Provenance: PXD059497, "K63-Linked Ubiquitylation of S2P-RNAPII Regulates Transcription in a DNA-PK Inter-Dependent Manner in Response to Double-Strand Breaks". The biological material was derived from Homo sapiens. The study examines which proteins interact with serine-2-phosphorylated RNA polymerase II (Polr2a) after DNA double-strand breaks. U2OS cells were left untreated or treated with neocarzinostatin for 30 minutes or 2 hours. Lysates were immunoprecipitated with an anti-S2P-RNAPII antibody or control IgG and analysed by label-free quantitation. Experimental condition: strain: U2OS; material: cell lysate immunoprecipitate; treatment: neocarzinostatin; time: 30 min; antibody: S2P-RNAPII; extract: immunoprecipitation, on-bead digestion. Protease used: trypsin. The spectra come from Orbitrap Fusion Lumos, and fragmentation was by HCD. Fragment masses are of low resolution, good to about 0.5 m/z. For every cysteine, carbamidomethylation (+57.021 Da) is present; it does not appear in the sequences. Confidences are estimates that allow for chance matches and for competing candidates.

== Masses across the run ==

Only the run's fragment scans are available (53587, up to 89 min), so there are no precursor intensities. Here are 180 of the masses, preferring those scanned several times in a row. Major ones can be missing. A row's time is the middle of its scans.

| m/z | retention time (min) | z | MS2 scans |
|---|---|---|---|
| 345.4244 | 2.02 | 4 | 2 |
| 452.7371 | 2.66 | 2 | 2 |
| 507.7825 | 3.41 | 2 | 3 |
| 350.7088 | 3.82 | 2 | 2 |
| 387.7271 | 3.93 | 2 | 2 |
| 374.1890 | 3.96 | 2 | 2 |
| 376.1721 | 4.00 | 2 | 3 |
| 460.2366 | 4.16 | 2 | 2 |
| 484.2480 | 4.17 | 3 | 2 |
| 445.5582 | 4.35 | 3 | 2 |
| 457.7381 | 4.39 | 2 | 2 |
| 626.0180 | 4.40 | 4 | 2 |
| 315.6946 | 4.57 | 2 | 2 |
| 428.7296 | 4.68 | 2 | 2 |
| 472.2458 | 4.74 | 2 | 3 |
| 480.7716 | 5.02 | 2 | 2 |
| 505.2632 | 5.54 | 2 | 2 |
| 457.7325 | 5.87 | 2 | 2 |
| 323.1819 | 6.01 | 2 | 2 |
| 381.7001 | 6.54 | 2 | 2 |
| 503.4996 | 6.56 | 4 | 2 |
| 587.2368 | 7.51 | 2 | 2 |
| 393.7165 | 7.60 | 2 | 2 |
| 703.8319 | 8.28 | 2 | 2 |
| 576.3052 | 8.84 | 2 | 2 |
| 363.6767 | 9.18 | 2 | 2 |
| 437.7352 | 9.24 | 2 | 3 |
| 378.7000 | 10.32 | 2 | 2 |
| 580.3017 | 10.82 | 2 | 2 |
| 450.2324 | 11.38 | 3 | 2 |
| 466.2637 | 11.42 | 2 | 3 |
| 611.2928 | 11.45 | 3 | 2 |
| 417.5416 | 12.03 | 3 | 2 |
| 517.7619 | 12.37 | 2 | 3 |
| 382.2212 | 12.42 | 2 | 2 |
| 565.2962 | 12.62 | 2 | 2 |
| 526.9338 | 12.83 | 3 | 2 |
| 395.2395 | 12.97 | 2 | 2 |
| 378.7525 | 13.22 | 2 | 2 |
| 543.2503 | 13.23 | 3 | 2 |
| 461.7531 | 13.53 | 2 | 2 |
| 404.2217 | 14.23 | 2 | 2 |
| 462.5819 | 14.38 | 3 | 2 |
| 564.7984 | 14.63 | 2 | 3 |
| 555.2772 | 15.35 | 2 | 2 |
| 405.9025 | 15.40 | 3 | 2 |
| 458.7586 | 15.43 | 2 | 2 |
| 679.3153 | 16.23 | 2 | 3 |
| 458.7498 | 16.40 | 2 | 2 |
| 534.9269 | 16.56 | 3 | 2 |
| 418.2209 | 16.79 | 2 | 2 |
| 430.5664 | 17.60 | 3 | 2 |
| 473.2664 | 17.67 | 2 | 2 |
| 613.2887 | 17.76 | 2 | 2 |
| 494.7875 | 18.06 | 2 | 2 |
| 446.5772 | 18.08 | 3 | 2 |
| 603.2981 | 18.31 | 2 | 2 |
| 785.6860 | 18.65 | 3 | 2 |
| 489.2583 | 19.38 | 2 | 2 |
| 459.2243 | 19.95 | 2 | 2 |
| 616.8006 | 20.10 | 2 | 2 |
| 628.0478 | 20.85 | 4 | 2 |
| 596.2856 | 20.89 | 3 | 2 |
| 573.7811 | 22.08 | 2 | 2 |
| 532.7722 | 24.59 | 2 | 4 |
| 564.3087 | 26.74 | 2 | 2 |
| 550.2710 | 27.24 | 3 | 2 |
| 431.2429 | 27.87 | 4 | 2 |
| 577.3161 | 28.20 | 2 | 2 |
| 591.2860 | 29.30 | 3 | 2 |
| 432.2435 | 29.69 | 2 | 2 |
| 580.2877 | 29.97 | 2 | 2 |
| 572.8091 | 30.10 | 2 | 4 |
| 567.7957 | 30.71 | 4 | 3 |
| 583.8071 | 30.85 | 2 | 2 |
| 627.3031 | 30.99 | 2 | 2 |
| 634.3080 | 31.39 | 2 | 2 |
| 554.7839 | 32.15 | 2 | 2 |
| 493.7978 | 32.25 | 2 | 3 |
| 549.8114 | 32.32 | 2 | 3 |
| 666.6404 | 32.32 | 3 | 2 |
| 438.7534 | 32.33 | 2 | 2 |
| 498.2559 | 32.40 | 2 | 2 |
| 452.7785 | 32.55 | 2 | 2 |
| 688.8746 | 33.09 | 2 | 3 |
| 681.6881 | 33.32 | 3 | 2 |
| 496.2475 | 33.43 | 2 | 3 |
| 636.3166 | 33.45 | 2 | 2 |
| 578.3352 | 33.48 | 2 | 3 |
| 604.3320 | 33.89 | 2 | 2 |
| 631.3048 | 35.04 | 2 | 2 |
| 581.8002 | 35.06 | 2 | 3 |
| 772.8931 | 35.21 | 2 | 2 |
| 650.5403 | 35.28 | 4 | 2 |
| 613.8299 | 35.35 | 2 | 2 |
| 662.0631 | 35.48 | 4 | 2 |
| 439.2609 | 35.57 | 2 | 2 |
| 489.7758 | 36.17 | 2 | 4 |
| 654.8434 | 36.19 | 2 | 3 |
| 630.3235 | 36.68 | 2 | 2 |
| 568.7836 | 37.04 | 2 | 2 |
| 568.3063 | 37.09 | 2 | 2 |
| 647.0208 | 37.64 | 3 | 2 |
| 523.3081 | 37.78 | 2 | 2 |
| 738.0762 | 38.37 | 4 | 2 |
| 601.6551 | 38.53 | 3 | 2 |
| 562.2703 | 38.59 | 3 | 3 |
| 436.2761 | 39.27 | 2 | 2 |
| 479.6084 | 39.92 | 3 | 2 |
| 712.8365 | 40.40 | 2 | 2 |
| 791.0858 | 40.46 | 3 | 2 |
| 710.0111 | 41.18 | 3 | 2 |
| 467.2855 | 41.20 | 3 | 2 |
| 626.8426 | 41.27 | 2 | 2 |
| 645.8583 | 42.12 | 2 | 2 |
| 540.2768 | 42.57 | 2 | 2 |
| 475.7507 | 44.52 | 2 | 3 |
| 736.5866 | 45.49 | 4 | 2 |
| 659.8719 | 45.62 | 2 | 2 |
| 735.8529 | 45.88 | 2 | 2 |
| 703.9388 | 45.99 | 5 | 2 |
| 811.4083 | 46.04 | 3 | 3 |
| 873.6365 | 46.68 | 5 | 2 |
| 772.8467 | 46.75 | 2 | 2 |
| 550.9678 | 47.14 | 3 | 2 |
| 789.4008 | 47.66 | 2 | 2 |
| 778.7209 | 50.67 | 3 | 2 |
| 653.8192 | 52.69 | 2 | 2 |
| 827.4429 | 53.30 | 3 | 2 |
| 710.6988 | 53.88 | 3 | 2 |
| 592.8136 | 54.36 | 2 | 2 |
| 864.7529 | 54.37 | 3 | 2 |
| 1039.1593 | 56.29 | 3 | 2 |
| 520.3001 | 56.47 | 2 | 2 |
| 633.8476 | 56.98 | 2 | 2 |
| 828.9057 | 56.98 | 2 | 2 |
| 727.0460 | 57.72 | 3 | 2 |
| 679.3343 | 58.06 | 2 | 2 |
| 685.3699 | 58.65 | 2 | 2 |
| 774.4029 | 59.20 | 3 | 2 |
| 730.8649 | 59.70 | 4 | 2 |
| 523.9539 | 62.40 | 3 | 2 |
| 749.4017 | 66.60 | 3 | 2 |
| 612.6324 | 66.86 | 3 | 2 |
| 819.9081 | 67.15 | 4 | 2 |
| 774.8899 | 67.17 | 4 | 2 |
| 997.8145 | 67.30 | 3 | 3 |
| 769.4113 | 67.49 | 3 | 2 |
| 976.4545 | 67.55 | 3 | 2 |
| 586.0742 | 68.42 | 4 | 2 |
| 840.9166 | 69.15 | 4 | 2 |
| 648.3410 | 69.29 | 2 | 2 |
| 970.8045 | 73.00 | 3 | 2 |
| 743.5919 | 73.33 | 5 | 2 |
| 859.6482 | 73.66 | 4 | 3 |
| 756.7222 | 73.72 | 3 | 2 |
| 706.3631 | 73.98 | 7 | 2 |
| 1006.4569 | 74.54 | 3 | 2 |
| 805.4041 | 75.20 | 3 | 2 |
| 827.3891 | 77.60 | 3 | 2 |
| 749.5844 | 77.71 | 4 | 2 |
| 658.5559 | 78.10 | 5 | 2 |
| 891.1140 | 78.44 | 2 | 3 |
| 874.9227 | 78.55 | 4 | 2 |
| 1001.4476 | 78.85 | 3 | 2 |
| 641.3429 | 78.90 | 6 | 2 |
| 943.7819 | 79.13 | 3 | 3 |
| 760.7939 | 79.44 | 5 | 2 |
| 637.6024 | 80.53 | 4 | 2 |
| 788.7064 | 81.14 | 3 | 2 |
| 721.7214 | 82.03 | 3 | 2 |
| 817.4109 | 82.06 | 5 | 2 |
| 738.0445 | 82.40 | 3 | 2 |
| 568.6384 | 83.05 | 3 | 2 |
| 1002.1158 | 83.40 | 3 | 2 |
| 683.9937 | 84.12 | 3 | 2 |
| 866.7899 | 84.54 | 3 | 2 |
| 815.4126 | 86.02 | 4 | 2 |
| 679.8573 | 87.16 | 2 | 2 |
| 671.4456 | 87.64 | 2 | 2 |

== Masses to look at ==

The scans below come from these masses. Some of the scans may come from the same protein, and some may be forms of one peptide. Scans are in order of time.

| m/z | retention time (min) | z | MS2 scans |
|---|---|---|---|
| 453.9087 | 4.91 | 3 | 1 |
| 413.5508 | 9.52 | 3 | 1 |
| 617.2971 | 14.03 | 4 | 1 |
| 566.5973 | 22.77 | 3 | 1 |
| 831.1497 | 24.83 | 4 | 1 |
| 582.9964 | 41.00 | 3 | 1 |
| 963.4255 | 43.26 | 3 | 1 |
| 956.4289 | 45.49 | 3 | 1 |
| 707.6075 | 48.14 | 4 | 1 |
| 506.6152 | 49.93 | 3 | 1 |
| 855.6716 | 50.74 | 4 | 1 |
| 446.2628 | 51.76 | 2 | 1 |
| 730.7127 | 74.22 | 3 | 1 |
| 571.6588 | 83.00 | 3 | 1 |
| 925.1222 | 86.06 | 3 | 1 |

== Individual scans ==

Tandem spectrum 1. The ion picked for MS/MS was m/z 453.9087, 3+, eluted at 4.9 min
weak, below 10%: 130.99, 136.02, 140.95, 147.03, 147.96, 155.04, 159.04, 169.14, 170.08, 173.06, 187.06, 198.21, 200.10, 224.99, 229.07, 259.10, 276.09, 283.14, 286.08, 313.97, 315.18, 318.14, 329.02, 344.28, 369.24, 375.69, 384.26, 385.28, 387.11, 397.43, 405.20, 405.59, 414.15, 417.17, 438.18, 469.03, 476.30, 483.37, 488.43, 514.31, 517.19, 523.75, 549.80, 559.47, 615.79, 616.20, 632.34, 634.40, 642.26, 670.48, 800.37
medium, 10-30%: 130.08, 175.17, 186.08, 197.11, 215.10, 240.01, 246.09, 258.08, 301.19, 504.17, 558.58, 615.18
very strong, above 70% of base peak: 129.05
Labelled peaks:
129.05 → b(2)²⁺ or y(1)-H2O
147.03 → y(1)
240.01 → b(2)-NH3
258.08 → y(2)-NH3
385.28 → b(3)
488.43 → y(8)²⁺
517.19 → y(4)
632.34 → y(5)
Candidate: KQKVDEDEIQK (98%)
From: Transcription initiation factor TFIID subunit 11 (TAF11, Q15544)

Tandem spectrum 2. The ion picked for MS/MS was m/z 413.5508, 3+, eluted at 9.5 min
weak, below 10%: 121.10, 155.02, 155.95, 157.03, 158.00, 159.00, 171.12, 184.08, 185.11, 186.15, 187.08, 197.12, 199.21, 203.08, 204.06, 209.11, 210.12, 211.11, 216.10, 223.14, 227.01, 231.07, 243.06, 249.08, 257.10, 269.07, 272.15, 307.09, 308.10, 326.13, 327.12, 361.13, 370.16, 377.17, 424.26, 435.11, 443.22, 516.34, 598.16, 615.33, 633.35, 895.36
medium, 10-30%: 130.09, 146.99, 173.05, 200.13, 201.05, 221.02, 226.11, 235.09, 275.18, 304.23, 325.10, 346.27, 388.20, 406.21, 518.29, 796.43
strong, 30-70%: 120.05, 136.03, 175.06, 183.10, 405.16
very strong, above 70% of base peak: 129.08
Labelled peaks:
136.03 → Y immonium
157.03 → y(1)-H2O
175.06 → y(1)
203.08 → y(3)²⁺
216.10 → b(2)
327.12 → b(3)-NH3
361.13 → b(6)²⁺
388.20 → y(3)-NH3
405.16 → y(3)
406.21 → y(3)+i
443.22 → b(4)
518.29 → y(4)
615.33 → y(5)-H2O
633.35 → y(5)
796.43 → y(6)
895.36 → y(7)
Candidate: TNKVYDITER (99%)
From: Putative RNA polymerase II subunit B1 CTD phosphatase RPAP2 (RPAP2, Q8IXW5)

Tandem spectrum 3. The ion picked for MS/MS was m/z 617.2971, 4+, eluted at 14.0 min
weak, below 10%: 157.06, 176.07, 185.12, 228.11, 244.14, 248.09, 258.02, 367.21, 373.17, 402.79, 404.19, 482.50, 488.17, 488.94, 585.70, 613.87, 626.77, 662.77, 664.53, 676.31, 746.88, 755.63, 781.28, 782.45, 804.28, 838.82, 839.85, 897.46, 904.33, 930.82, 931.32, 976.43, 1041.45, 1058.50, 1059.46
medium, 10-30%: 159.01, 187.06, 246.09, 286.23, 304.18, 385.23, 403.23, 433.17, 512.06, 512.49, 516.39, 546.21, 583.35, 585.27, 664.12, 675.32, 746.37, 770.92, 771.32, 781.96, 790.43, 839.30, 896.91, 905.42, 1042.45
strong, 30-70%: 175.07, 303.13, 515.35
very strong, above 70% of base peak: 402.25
Labelled peaks:
157.06 → y(1)-H2O
175.07 → y(1)
303.13 → y(2)
385.23 → y(3)-NH3
402.25 → y(3)
433.17 → b(3)
488.94 → y(8)²⁺
515.35 → y(4)
516.39 → y(4)+i
546.21 → b(4)
585.27 → b(9)²⁺
613.87 → b(10)²⁺
664.53 → b(11)²⁺
675.32 → y(5)
676.31 → y(5)+i
781.28 → b(13)²⁺
781.96 → y(13)²⁺
790.43 → y(6)
838.82 → b(14)²⁺
896.91 → b(15)²⁺
904.33 → b(7)
905.42 → y(7)
1041.45 → b(8)
Candidate: FERLPCTHKGTYADDCLVQR (99%)
From: rRNA-processing protein FCF1 homolog (FCF1, Q9Y324)

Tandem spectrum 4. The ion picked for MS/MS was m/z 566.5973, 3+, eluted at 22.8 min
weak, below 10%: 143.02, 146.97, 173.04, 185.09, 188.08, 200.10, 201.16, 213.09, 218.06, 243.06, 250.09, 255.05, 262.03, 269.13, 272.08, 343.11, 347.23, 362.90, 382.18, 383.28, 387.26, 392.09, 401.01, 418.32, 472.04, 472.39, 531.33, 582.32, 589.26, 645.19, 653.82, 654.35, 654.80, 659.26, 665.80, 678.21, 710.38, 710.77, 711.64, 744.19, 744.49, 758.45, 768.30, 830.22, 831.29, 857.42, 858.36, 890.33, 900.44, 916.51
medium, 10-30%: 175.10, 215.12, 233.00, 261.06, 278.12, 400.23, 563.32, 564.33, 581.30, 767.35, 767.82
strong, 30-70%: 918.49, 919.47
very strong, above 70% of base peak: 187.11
Labelled peaks:
175.10 → y(1)
250.09 → a(2)
261.06 → b(2)-NH3
272.08 → y(2)
278.12 → b(2)
382.18 → y(4)-H2O
400.23 → y(4)
563.32 → y(5)
589.26 → y(10)²⁺
653.82 → y(11)²⁺
710.77 → y(12)²⁺
758.45 → y(13)-H2O²⁺
767.82 → y(13)²⁺
890.33 → y(8)
Candidate: YNIERMPDDYGAPR isolated at M+1 (99%)
From: rRNA-processing protein FCF1 homolog (FCF1, Q9Y324)

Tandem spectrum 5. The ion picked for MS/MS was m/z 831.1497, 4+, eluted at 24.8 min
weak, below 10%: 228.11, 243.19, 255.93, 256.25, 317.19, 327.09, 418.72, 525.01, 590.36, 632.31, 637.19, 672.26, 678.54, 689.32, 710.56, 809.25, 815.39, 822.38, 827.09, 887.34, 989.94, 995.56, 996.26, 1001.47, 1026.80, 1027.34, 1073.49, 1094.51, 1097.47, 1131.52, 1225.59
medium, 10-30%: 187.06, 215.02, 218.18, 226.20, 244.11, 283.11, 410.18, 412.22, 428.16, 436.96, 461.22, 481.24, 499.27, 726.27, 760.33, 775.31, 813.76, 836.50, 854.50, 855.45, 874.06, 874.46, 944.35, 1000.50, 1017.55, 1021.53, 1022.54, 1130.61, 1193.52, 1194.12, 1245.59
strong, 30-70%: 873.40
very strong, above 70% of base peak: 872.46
Labelled peaks:
228.11 → b(2)
410.18 → b(4)-H2O
428.16 → b(4)
436.96 → y(8)²⁺
481.24 → b(5)-H2O
499.27 → b(5)
726.27 → b(7)
836.50 → y(16)-H2O²⁺ or y(24)³⁺
854.50 → y(8)-H2O
855.45 → y(8)-NH3
872.46 → y(8)
873.40 → y(8)+i
874.06 → y(17)²⁺
1000.50 → y(10)
1001.47 → y(10)+i
1097.47 → b(11)
1225.59 → y(23)²⁺
Candidate: VQEAARASGKVDPTYGLESSCIAGTGPDEPEK isolated at M+2 (70%)
From: SWI/SNF complex subunit SMARCC1 (SMARCC1, Q92922), if the peptide is right

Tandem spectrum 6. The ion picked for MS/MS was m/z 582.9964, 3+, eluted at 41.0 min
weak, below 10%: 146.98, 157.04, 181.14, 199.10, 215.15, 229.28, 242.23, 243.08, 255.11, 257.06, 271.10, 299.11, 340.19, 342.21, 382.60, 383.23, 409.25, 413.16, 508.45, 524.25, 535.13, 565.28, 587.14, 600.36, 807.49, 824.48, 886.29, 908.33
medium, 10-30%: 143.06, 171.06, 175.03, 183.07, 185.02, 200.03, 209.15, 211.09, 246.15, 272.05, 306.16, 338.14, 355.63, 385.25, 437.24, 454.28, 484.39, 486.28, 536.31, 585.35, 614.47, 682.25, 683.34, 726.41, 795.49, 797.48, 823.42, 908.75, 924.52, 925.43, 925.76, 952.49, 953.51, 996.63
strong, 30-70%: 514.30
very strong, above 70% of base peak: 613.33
Labelled peaks:
146.98 → y(1)
246.15 → y(2)
355.63 → b(6)²⁺
383.23 → y(3)
385.25 → b(3)
437.24 → y(4)-NH3
454.28 → y(4)
486.28 → a(4)
514.30 → b(4)
524.25 → b(9)-H2O²⁺
565.28 → y(5)-H2O
585.35 → a(5)
613.33 → b(5)
614.47 → b(5)+i
795.49 → y(7)
823.42 → b(7)
924.52 → y(8)
925.43 → y(8)+i
952.49 → b(8)
953.51 → b(8)+i
Candidate: VREEVPLELVEAHVK (99%)
From: SWI/SNF complex subunit SMARCC1 (SMARCC1, Q92922)

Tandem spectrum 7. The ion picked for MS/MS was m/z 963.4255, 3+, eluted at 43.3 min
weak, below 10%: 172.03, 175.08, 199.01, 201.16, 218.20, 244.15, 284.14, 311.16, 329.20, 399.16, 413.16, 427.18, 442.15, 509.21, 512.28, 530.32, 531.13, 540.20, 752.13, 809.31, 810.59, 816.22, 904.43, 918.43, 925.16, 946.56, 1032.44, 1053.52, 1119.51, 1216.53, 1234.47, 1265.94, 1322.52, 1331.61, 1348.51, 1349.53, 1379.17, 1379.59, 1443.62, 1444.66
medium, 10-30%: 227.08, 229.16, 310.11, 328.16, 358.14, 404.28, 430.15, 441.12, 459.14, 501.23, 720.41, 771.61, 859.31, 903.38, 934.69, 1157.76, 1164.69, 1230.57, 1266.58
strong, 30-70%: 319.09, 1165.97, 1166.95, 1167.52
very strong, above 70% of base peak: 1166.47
Labelled peaks:
175.08 → y(1)
201.16 → a(2)
229.16 → b(2)
328.16 → b(6)²⁺
358.14 → b(3)
413.16 → y(4)-NH3
430.15 → y(4)
441.12 → b(4)-H2O
459.14 → b(4)
501.23 → y(5)
530.32 → a(5)
540.20 → b(5)-H2O
816.22 → y(8)
903.38 → y(9)
904.43 → y(9)+i
1032.44 → y(10)
1053.52 → y(20)²⁺
1119.51 → y(11)
1166.47 → y(22)²⁺
1216.53 → y(12)-NH3
1265.94 → y(24)²⁺
1348.51 → b(12)
1349.53 → b(12)+i
1379.59 → y(26)²⁺
1443.62 → y(14)
1444.66 → y(14)+i
Candidate: MPETVPQEEMPGPPLNSESGEEAPTGR + a sodium ion in place of a proton (+21.982 Da) (site open) (90%)
From: DNA-directed RNA polymerase I subunit RPA34 (POLR1G, O15446)

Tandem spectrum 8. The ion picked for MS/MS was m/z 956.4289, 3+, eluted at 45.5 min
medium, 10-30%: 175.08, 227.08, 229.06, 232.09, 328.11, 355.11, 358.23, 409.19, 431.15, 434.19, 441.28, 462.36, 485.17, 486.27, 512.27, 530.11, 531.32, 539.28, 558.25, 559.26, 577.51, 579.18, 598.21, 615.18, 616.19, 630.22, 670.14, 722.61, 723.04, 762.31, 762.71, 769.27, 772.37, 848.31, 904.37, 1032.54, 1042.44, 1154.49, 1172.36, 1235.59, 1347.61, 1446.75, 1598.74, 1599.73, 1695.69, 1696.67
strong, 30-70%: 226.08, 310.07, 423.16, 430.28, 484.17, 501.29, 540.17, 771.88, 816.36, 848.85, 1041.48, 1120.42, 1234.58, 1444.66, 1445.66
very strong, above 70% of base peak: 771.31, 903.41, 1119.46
Against scan 7, the neutral mass is about 20.99 Da lighter. Shared peaks include scan 7's b(3), y(1), y(4), y(5), y(8), y(9), y(10) and y(11).
Labelled peaks:
175.08 → y(1)
229.06 → b(2)
232.09 → y(2)
358.23 → b(3)
430.28 → y(4)
431.15 → y(4)+i
441.28 → b(4)-H2O
501.29 → y(5)
540.17 → b(5)-H2O
558.25 → b(5)
630.22 → y(6)
723.04 → y(14)²⁺
771.31 → y(15)²⁺
816.36 → y(8)
848.85 → y(17)²⁺
903.41 → y(9)
904.37 → y(9)+i
1032.54 → y(10)
1041.48 → b(9)
1042.44 → b(9)+i
1119.46 → y(11)
1120.42 → y(11)+i
1154.49 → b(10)-H2O
1172.36 → b(10)
1234.58 → y(12)
1235.59 → y(12)+i
1347.61 → y(13)
1444.66 → y(14)
1445.66 → y(14)+i
1598.74 → y(16)
1599.73 → y(16)+i
1695.69 → y(17)
Candidate: MPETVPQEEMPGPPLN(+0.98)SESGEEAPTGR (95%)
From: DNA-directed RNA polymerase I subunit RPA34 (POLR1G, O15446)

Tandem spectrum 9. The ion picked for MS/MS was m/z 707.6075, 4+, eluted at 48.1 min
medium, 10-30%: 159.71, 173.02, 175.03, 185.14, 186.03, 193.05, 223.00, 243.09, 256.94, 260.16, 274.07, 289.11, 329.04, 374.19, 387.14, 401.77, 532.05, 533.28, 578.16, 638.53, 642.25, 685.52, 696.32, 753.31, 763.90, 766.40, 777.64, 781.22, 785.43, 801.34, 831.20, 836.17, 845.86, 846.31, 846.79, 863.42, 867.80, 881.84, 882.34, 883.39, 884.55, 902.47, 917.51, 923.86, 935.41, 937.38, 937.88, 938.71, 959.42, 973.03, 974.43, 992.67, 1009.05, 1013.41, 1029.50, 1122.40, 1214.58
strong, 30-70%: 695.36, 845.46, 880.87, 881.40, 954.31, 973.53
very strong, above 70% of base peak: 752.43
Labelled peaks:
243.09 → y(2)-NH3
260.16 → y(2)
274.07 → b(2)
374.19 → a(3)
642.25 → b(5)-H2O or y(12)-H2O²⁺
695.36 → y(6)
696.32 → y(6)+i
752.43 → y(7)
753.31 → y(7)+i
763.90 → b(12)²⁺
766.40 → y(20)³⁺ or b(19)³⁺
845.46 → b(13)²⁺
881.40 → b(14)²⁺
883.39 → y(8)
884.55 → y(8)+i
917.51 → b(7)
937.38 → y(9)-NH3 or b(15)²⁺
954.31 → y(9)
973.03 → b(16)²⁺
1029.50 → b(17)-H2O²⁺
Candidate: ICQEEKEKRPDLYALAMGYSGQLK (99%)
From: THO complex subunit 2 (THOC2, Q8NI27)

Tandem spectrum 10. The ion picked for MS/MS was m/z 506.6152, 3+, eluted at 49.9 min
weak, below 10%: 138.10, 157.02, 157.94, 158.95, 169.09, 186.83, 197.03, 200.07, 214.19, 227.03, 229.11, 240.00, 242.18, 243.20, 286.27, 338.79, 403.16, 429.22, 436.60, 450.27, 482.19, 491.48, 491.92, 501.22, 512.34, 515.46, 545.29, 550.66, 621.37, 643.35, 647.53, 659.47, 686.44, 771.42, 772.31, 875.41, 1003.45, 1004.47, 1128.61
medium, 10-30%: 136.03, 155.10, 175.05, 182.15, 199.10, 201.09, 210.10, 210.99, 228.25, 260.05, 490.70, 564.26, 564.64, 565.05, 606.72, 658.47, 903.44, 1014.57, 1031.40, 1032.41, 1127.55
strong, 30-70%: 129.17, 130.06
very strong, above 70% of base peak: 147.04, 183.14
Labelled peaks:
129.17 → y(1)-H2O
147.04 → y(1)
338.79 → y(8)³⁺
564.64 → y(9)²⁺ or b(9)²⁺
621.37 → y(10)²⁺
Candidate: EFLDIQLRINEK (75%) or AQDSVLRTEKEIK isolated at M+1 (15%)
More than one peptide fits the precursor and some of the fragments.
From: Probable ATP-dependent DNA helicase HFM1 (HFM1, A2PYH4), if the peptide is right

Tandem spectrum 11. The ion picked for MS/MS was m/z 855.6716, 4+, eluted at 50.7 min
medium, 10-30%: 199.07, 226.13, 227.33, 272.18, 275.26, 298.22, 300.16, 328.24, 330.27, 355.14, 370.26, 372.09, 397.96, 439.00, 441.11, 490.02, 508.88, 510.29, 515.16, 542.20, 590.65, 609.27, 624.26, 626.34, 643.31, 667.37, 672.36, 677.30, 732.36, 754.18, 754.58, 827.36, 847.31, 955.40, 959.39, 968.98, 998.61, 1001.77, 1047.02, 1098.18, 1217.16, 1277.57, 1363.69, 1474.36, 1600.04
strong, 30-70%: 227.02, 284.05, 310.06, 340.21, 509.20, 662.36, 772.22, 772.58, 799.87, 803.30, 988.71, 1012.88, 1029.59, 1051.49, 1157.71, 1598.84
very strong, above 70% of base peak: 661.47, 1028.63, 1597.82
Labelled peaks:
275.26 → y(2)
355.14 → b(3)-NH3
372.09 → b(3)
515.16 → y(10)²⁺
626.34 → b(6)-NH3
643.31 → b(6)
661.47 → y(6)
662.36 → y(6)+i
732.36 → y(7)
772.22 → b(7)
803.30 → y(8)
968.98 → y(18)²⁺
988.71 → y(19)-H2O²⁺
998.61 → b(9)
1028.63 → y(10)
1029.59 → y(10)+i
1047.02 → y(20)²⁺
1098.18 → y(31)³⁺
1157.71 → y(11)
1597.82 → y(15)
1598.84 → y(15)+i
Candidate: QQDATVEPETEVVGPELPDDLEPQAAPTSTKK (90%)
From: DNA-directed RNA polymerase I subunit RPA34 (POLR1G, O15446)

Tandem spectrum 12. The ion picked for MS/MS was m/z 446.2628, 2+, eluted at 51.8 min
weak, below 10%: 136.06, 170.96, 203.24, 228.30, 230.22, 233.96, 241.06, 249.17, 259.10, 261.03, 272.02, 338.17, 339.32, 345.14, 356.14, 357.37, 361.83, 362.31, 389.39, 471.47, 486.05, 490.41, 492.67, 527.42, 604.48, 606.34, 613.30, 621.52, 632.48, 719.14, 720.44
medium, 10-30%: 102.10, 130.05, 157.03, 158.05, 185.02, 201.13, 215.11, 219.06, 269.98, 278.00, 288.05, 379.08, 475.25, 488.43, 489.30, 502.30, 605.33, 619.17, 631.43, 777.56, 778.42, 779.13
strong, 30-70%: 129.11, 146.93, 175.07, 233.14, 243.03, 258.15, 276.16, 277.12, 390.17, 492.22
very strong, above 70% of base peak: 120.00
Labelled peaks:
120.00 → F immonium
129.11 → y(1)-H2O
146.93 → y(1)
233.14 → a(2)
258.15 → y(2)-H2O
261.03 → b(2)
276.16 → y(2)
362.31 → a(3)
390.17 → b(3)
475.25 → a(4)
502.30 → y(4)
613.30 → y(5)-H2O
631.43 → y(5)
632.48 → y(5)+i
778.42 → y(6)
Candidate: LFELLEK (45%) or IFEILEK (45%)
The sequence fits with Ile and with Leu.
From: SWI/SNF-related matrix-associated actin-dependent regulator of chromatin subfamily A member 5 (SMARCA5, O60264) (or a close relative)

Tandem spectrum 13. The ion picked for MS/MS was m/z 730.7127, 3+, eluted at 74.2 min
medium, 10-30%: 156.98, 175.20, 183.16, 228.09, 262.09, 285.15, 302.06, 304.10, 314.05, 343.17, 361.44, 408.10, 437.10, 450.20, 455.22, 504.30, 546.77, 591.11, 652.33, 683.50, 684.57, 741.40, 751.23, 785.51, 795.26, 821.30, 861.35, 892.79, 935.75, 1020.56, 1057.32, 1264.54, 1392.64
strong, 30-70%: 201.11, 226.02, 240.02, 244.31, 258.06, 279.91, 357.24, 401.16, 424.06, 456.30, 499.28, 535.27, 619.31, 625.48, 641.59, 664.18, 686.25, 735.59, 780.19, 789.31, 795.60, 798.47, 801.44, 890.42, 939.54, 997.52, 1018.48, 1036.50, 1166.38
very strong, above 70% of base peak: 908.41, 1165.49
Labelled peaks:
175.20 → y(1) or y(3)²⁺
258.06 → b(2)
262.09 → y(2)
504.30 → b(9)-H2O²⁺
535.27 → y(4)
652.33 → b(6)-NH3
664.18 → y(5)
795.26 → y(6)
798.47 → b(7)
908.41 → y(7)
1036.50 → y(8)
1165.49 → y(9)
1166.38 → y(9)+i
1264.54 → y(10)
1392.64 → y(11)
Candidate: KENLLAEKVEQLMEWSSR (99%)
From: Dolichyl-diphosphooligosaccharide--protein glycosyltransferase subunit TUSC3 (TUSC3, Q13454)

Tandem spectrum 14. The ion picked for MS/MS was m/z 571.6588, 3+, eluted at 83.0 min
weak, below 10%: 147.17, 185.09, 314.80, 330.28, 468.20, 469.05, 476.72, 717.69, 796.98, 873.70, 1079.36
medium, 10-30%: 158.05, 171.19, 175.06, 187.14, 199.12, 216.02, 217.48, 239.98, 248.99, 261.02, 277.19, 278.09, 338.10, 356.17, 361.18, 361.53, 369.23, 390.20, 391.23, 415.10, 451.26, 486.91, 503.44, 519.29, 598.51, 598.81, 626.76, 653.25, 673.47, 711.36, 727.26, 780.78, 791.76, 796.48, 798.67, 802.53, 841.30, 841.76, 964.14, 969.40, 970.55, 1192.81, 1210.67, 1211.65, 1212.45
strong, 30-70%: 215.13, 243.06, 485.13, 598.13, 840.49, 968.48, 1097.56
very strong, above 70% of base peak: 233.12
Labelled peaks:
158.05 → y(1)-NH3
175.06 → y(1)
233.12 → a(2)
243.06 → b(2)-H2O or y(3)²⁺
261.02 → b(2)
338.10 → y(2)
356.17 → y(5)²⁺
390.20 → b(3)
468.20 → y(3)-NH3
598.13 → y(4)
711.36 → y(5)
840.49 → y(6)
841.30 → y(6)+i
968.48 → y(7)
969.40 → y(7)+i
1097.56 → y(8)
1210.67 → y(9)
1211.65 → y(9)+i
Candidate: LFELLEKEILFYR (99%)
From: SWI/SNF-related matrix-associated actin-dependent regulator of chromatin subfamily A member 5 (SMARCA5, O60264)

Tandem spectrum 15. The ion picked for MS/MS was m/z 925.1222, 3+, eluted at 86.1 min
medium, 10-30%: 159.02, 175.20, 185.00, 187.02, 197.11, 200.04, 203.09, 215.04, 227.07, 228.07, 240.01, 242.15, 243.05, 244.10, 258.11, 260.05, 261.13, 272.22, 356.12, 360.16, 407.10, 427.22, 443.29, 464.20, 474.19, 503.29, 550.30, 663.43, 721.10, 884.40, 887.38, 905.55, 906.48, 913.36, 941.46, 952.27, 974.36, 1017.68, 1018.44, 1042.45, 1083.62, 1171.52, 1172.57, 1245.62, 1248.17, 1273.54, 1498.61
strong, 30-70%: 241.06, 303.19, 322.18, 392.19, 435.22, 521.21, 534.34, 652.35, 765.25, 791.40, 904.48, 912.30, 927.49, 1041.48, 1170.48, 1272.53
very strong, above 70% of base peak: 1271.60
Labelled peaks:
175.20 → y(1)
185.00 → b(2)
215.04 → y(2)-NH3
261.13 → y(4)²⁺
322.18 → b(3)
392.19 → y(3)
435.22 → b(4)
503.29 → y(4)-H2O
521.21 → y(4)
534.34 → b(5)
652.35 → y(5)
663.43 → b(6)
765.25 → y(6)
791.40 → b(7)
904.48 → b(8)
905.55 → b(8)+i
912.30 → y(7)
913.36 → y(7)+i
1017.68 → b(9)
1041.48 → y(8)
1042.45 → y(8)+i
1170.48 → y(9)
1171.52 → y(9)+i
1271.60 → y(10) or b(21)²⁺
1498.61 → y(12)
Candidate: ALHIVEQLLEENITEEFLMECGR (99%)
From: Putative RNA polymerase II subunit B1 CTD phosphatase RPAP2 (RPAP2, Q8IXW5)

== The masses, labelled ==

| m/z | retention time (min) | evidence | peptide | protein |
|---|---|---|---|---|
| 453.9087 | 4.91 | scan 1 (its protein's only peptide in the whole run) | KQKVDEDEIQK | TAF11 (rests on one peptide) |
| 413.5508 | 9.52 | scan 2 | TNKVYDITER | RPAP2 |
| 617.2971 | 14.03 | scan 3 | FERLPCTHKGTYADDCLVQR | FCF1 |
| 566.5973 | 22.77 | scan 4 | YNIERMPDDYGAPR isolated at M+1 | FCF1 |
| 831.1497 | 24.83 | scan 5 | VQEAARASGKVDPTYGLESSCIAGTGPDEPEK isolated at M+2 (uncertain) | SMARCC1, if the peptide is right |
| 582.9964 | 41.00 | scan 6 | VREEVPLELVEAHVK | SMARCC1 |
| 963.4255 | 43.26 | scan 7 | MPETVPQEEMPGPPLNSESGEEAPTGR, carrying a sodium ion in place of a proton (+21.982 Da) at an undetermined site | POLR1G |
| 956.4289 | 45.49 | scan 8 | MPETVPQEEMPGPPLN(+0.98)SESGEEAPTGR | POLR1G |
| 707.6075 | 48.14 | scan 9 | ICQEEKEKRPDLYALAMGYSGQLK | THOC2 |
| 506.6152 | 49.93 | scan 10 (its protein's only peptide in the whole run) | EFLDIQLRINEK (uncertain) | HFM1, if the peptide is right (rests on one peptide) |
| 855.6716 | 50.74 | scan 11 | QQDATVEPETEVVGPELPDDLEPQAAPTSTKK | POLR1G |
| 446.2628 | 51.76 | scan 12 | LFELLEK (I or L uncertain) | SMARCA5 (or a close relative) |
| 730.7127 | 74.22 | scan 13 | KENLLAEKVEQLMEWSSR | TUSC3 |
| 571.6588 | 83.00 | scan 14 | LFELLEKEILFYR | SMARCA5 |
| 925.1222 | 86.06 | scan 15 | ALHIVEQLLEENITEEFLMECGR | RPAP2 |

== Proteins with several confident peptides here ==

- Scans 2 and 15: 2 peptides of Putative RNA polymerase II subunit B1 CTD phosphatase RPAP2 (RPAP2, Q8IXW5). These scans cover residues 58-80 and 123-132 of its 612 residues.
- Scans 3 and 4: 2 peptides of rRNA-processing protein FCF1 homolog (FCF1, Q9Y324). These scans cover residues 129-148 and 184-197 of its 198 residues.
- Scans 7, 8 and 11: 2 peptides of DNA-directed RNA polymerase I subunit RPA34 (POLR1G, O15446). These scans cover residues 392-423 and 472-498 of its 510 residues.
- Scans 12 and 14: 2 peptides of SWI/SNF-related matrix-associated actin-dependent regulator of chromatin subfamily A member 5 (SMARCA5, O60264). These scans cover residues 781-793 of its 1052 residues. 1 of the peptides could also come from a close relative.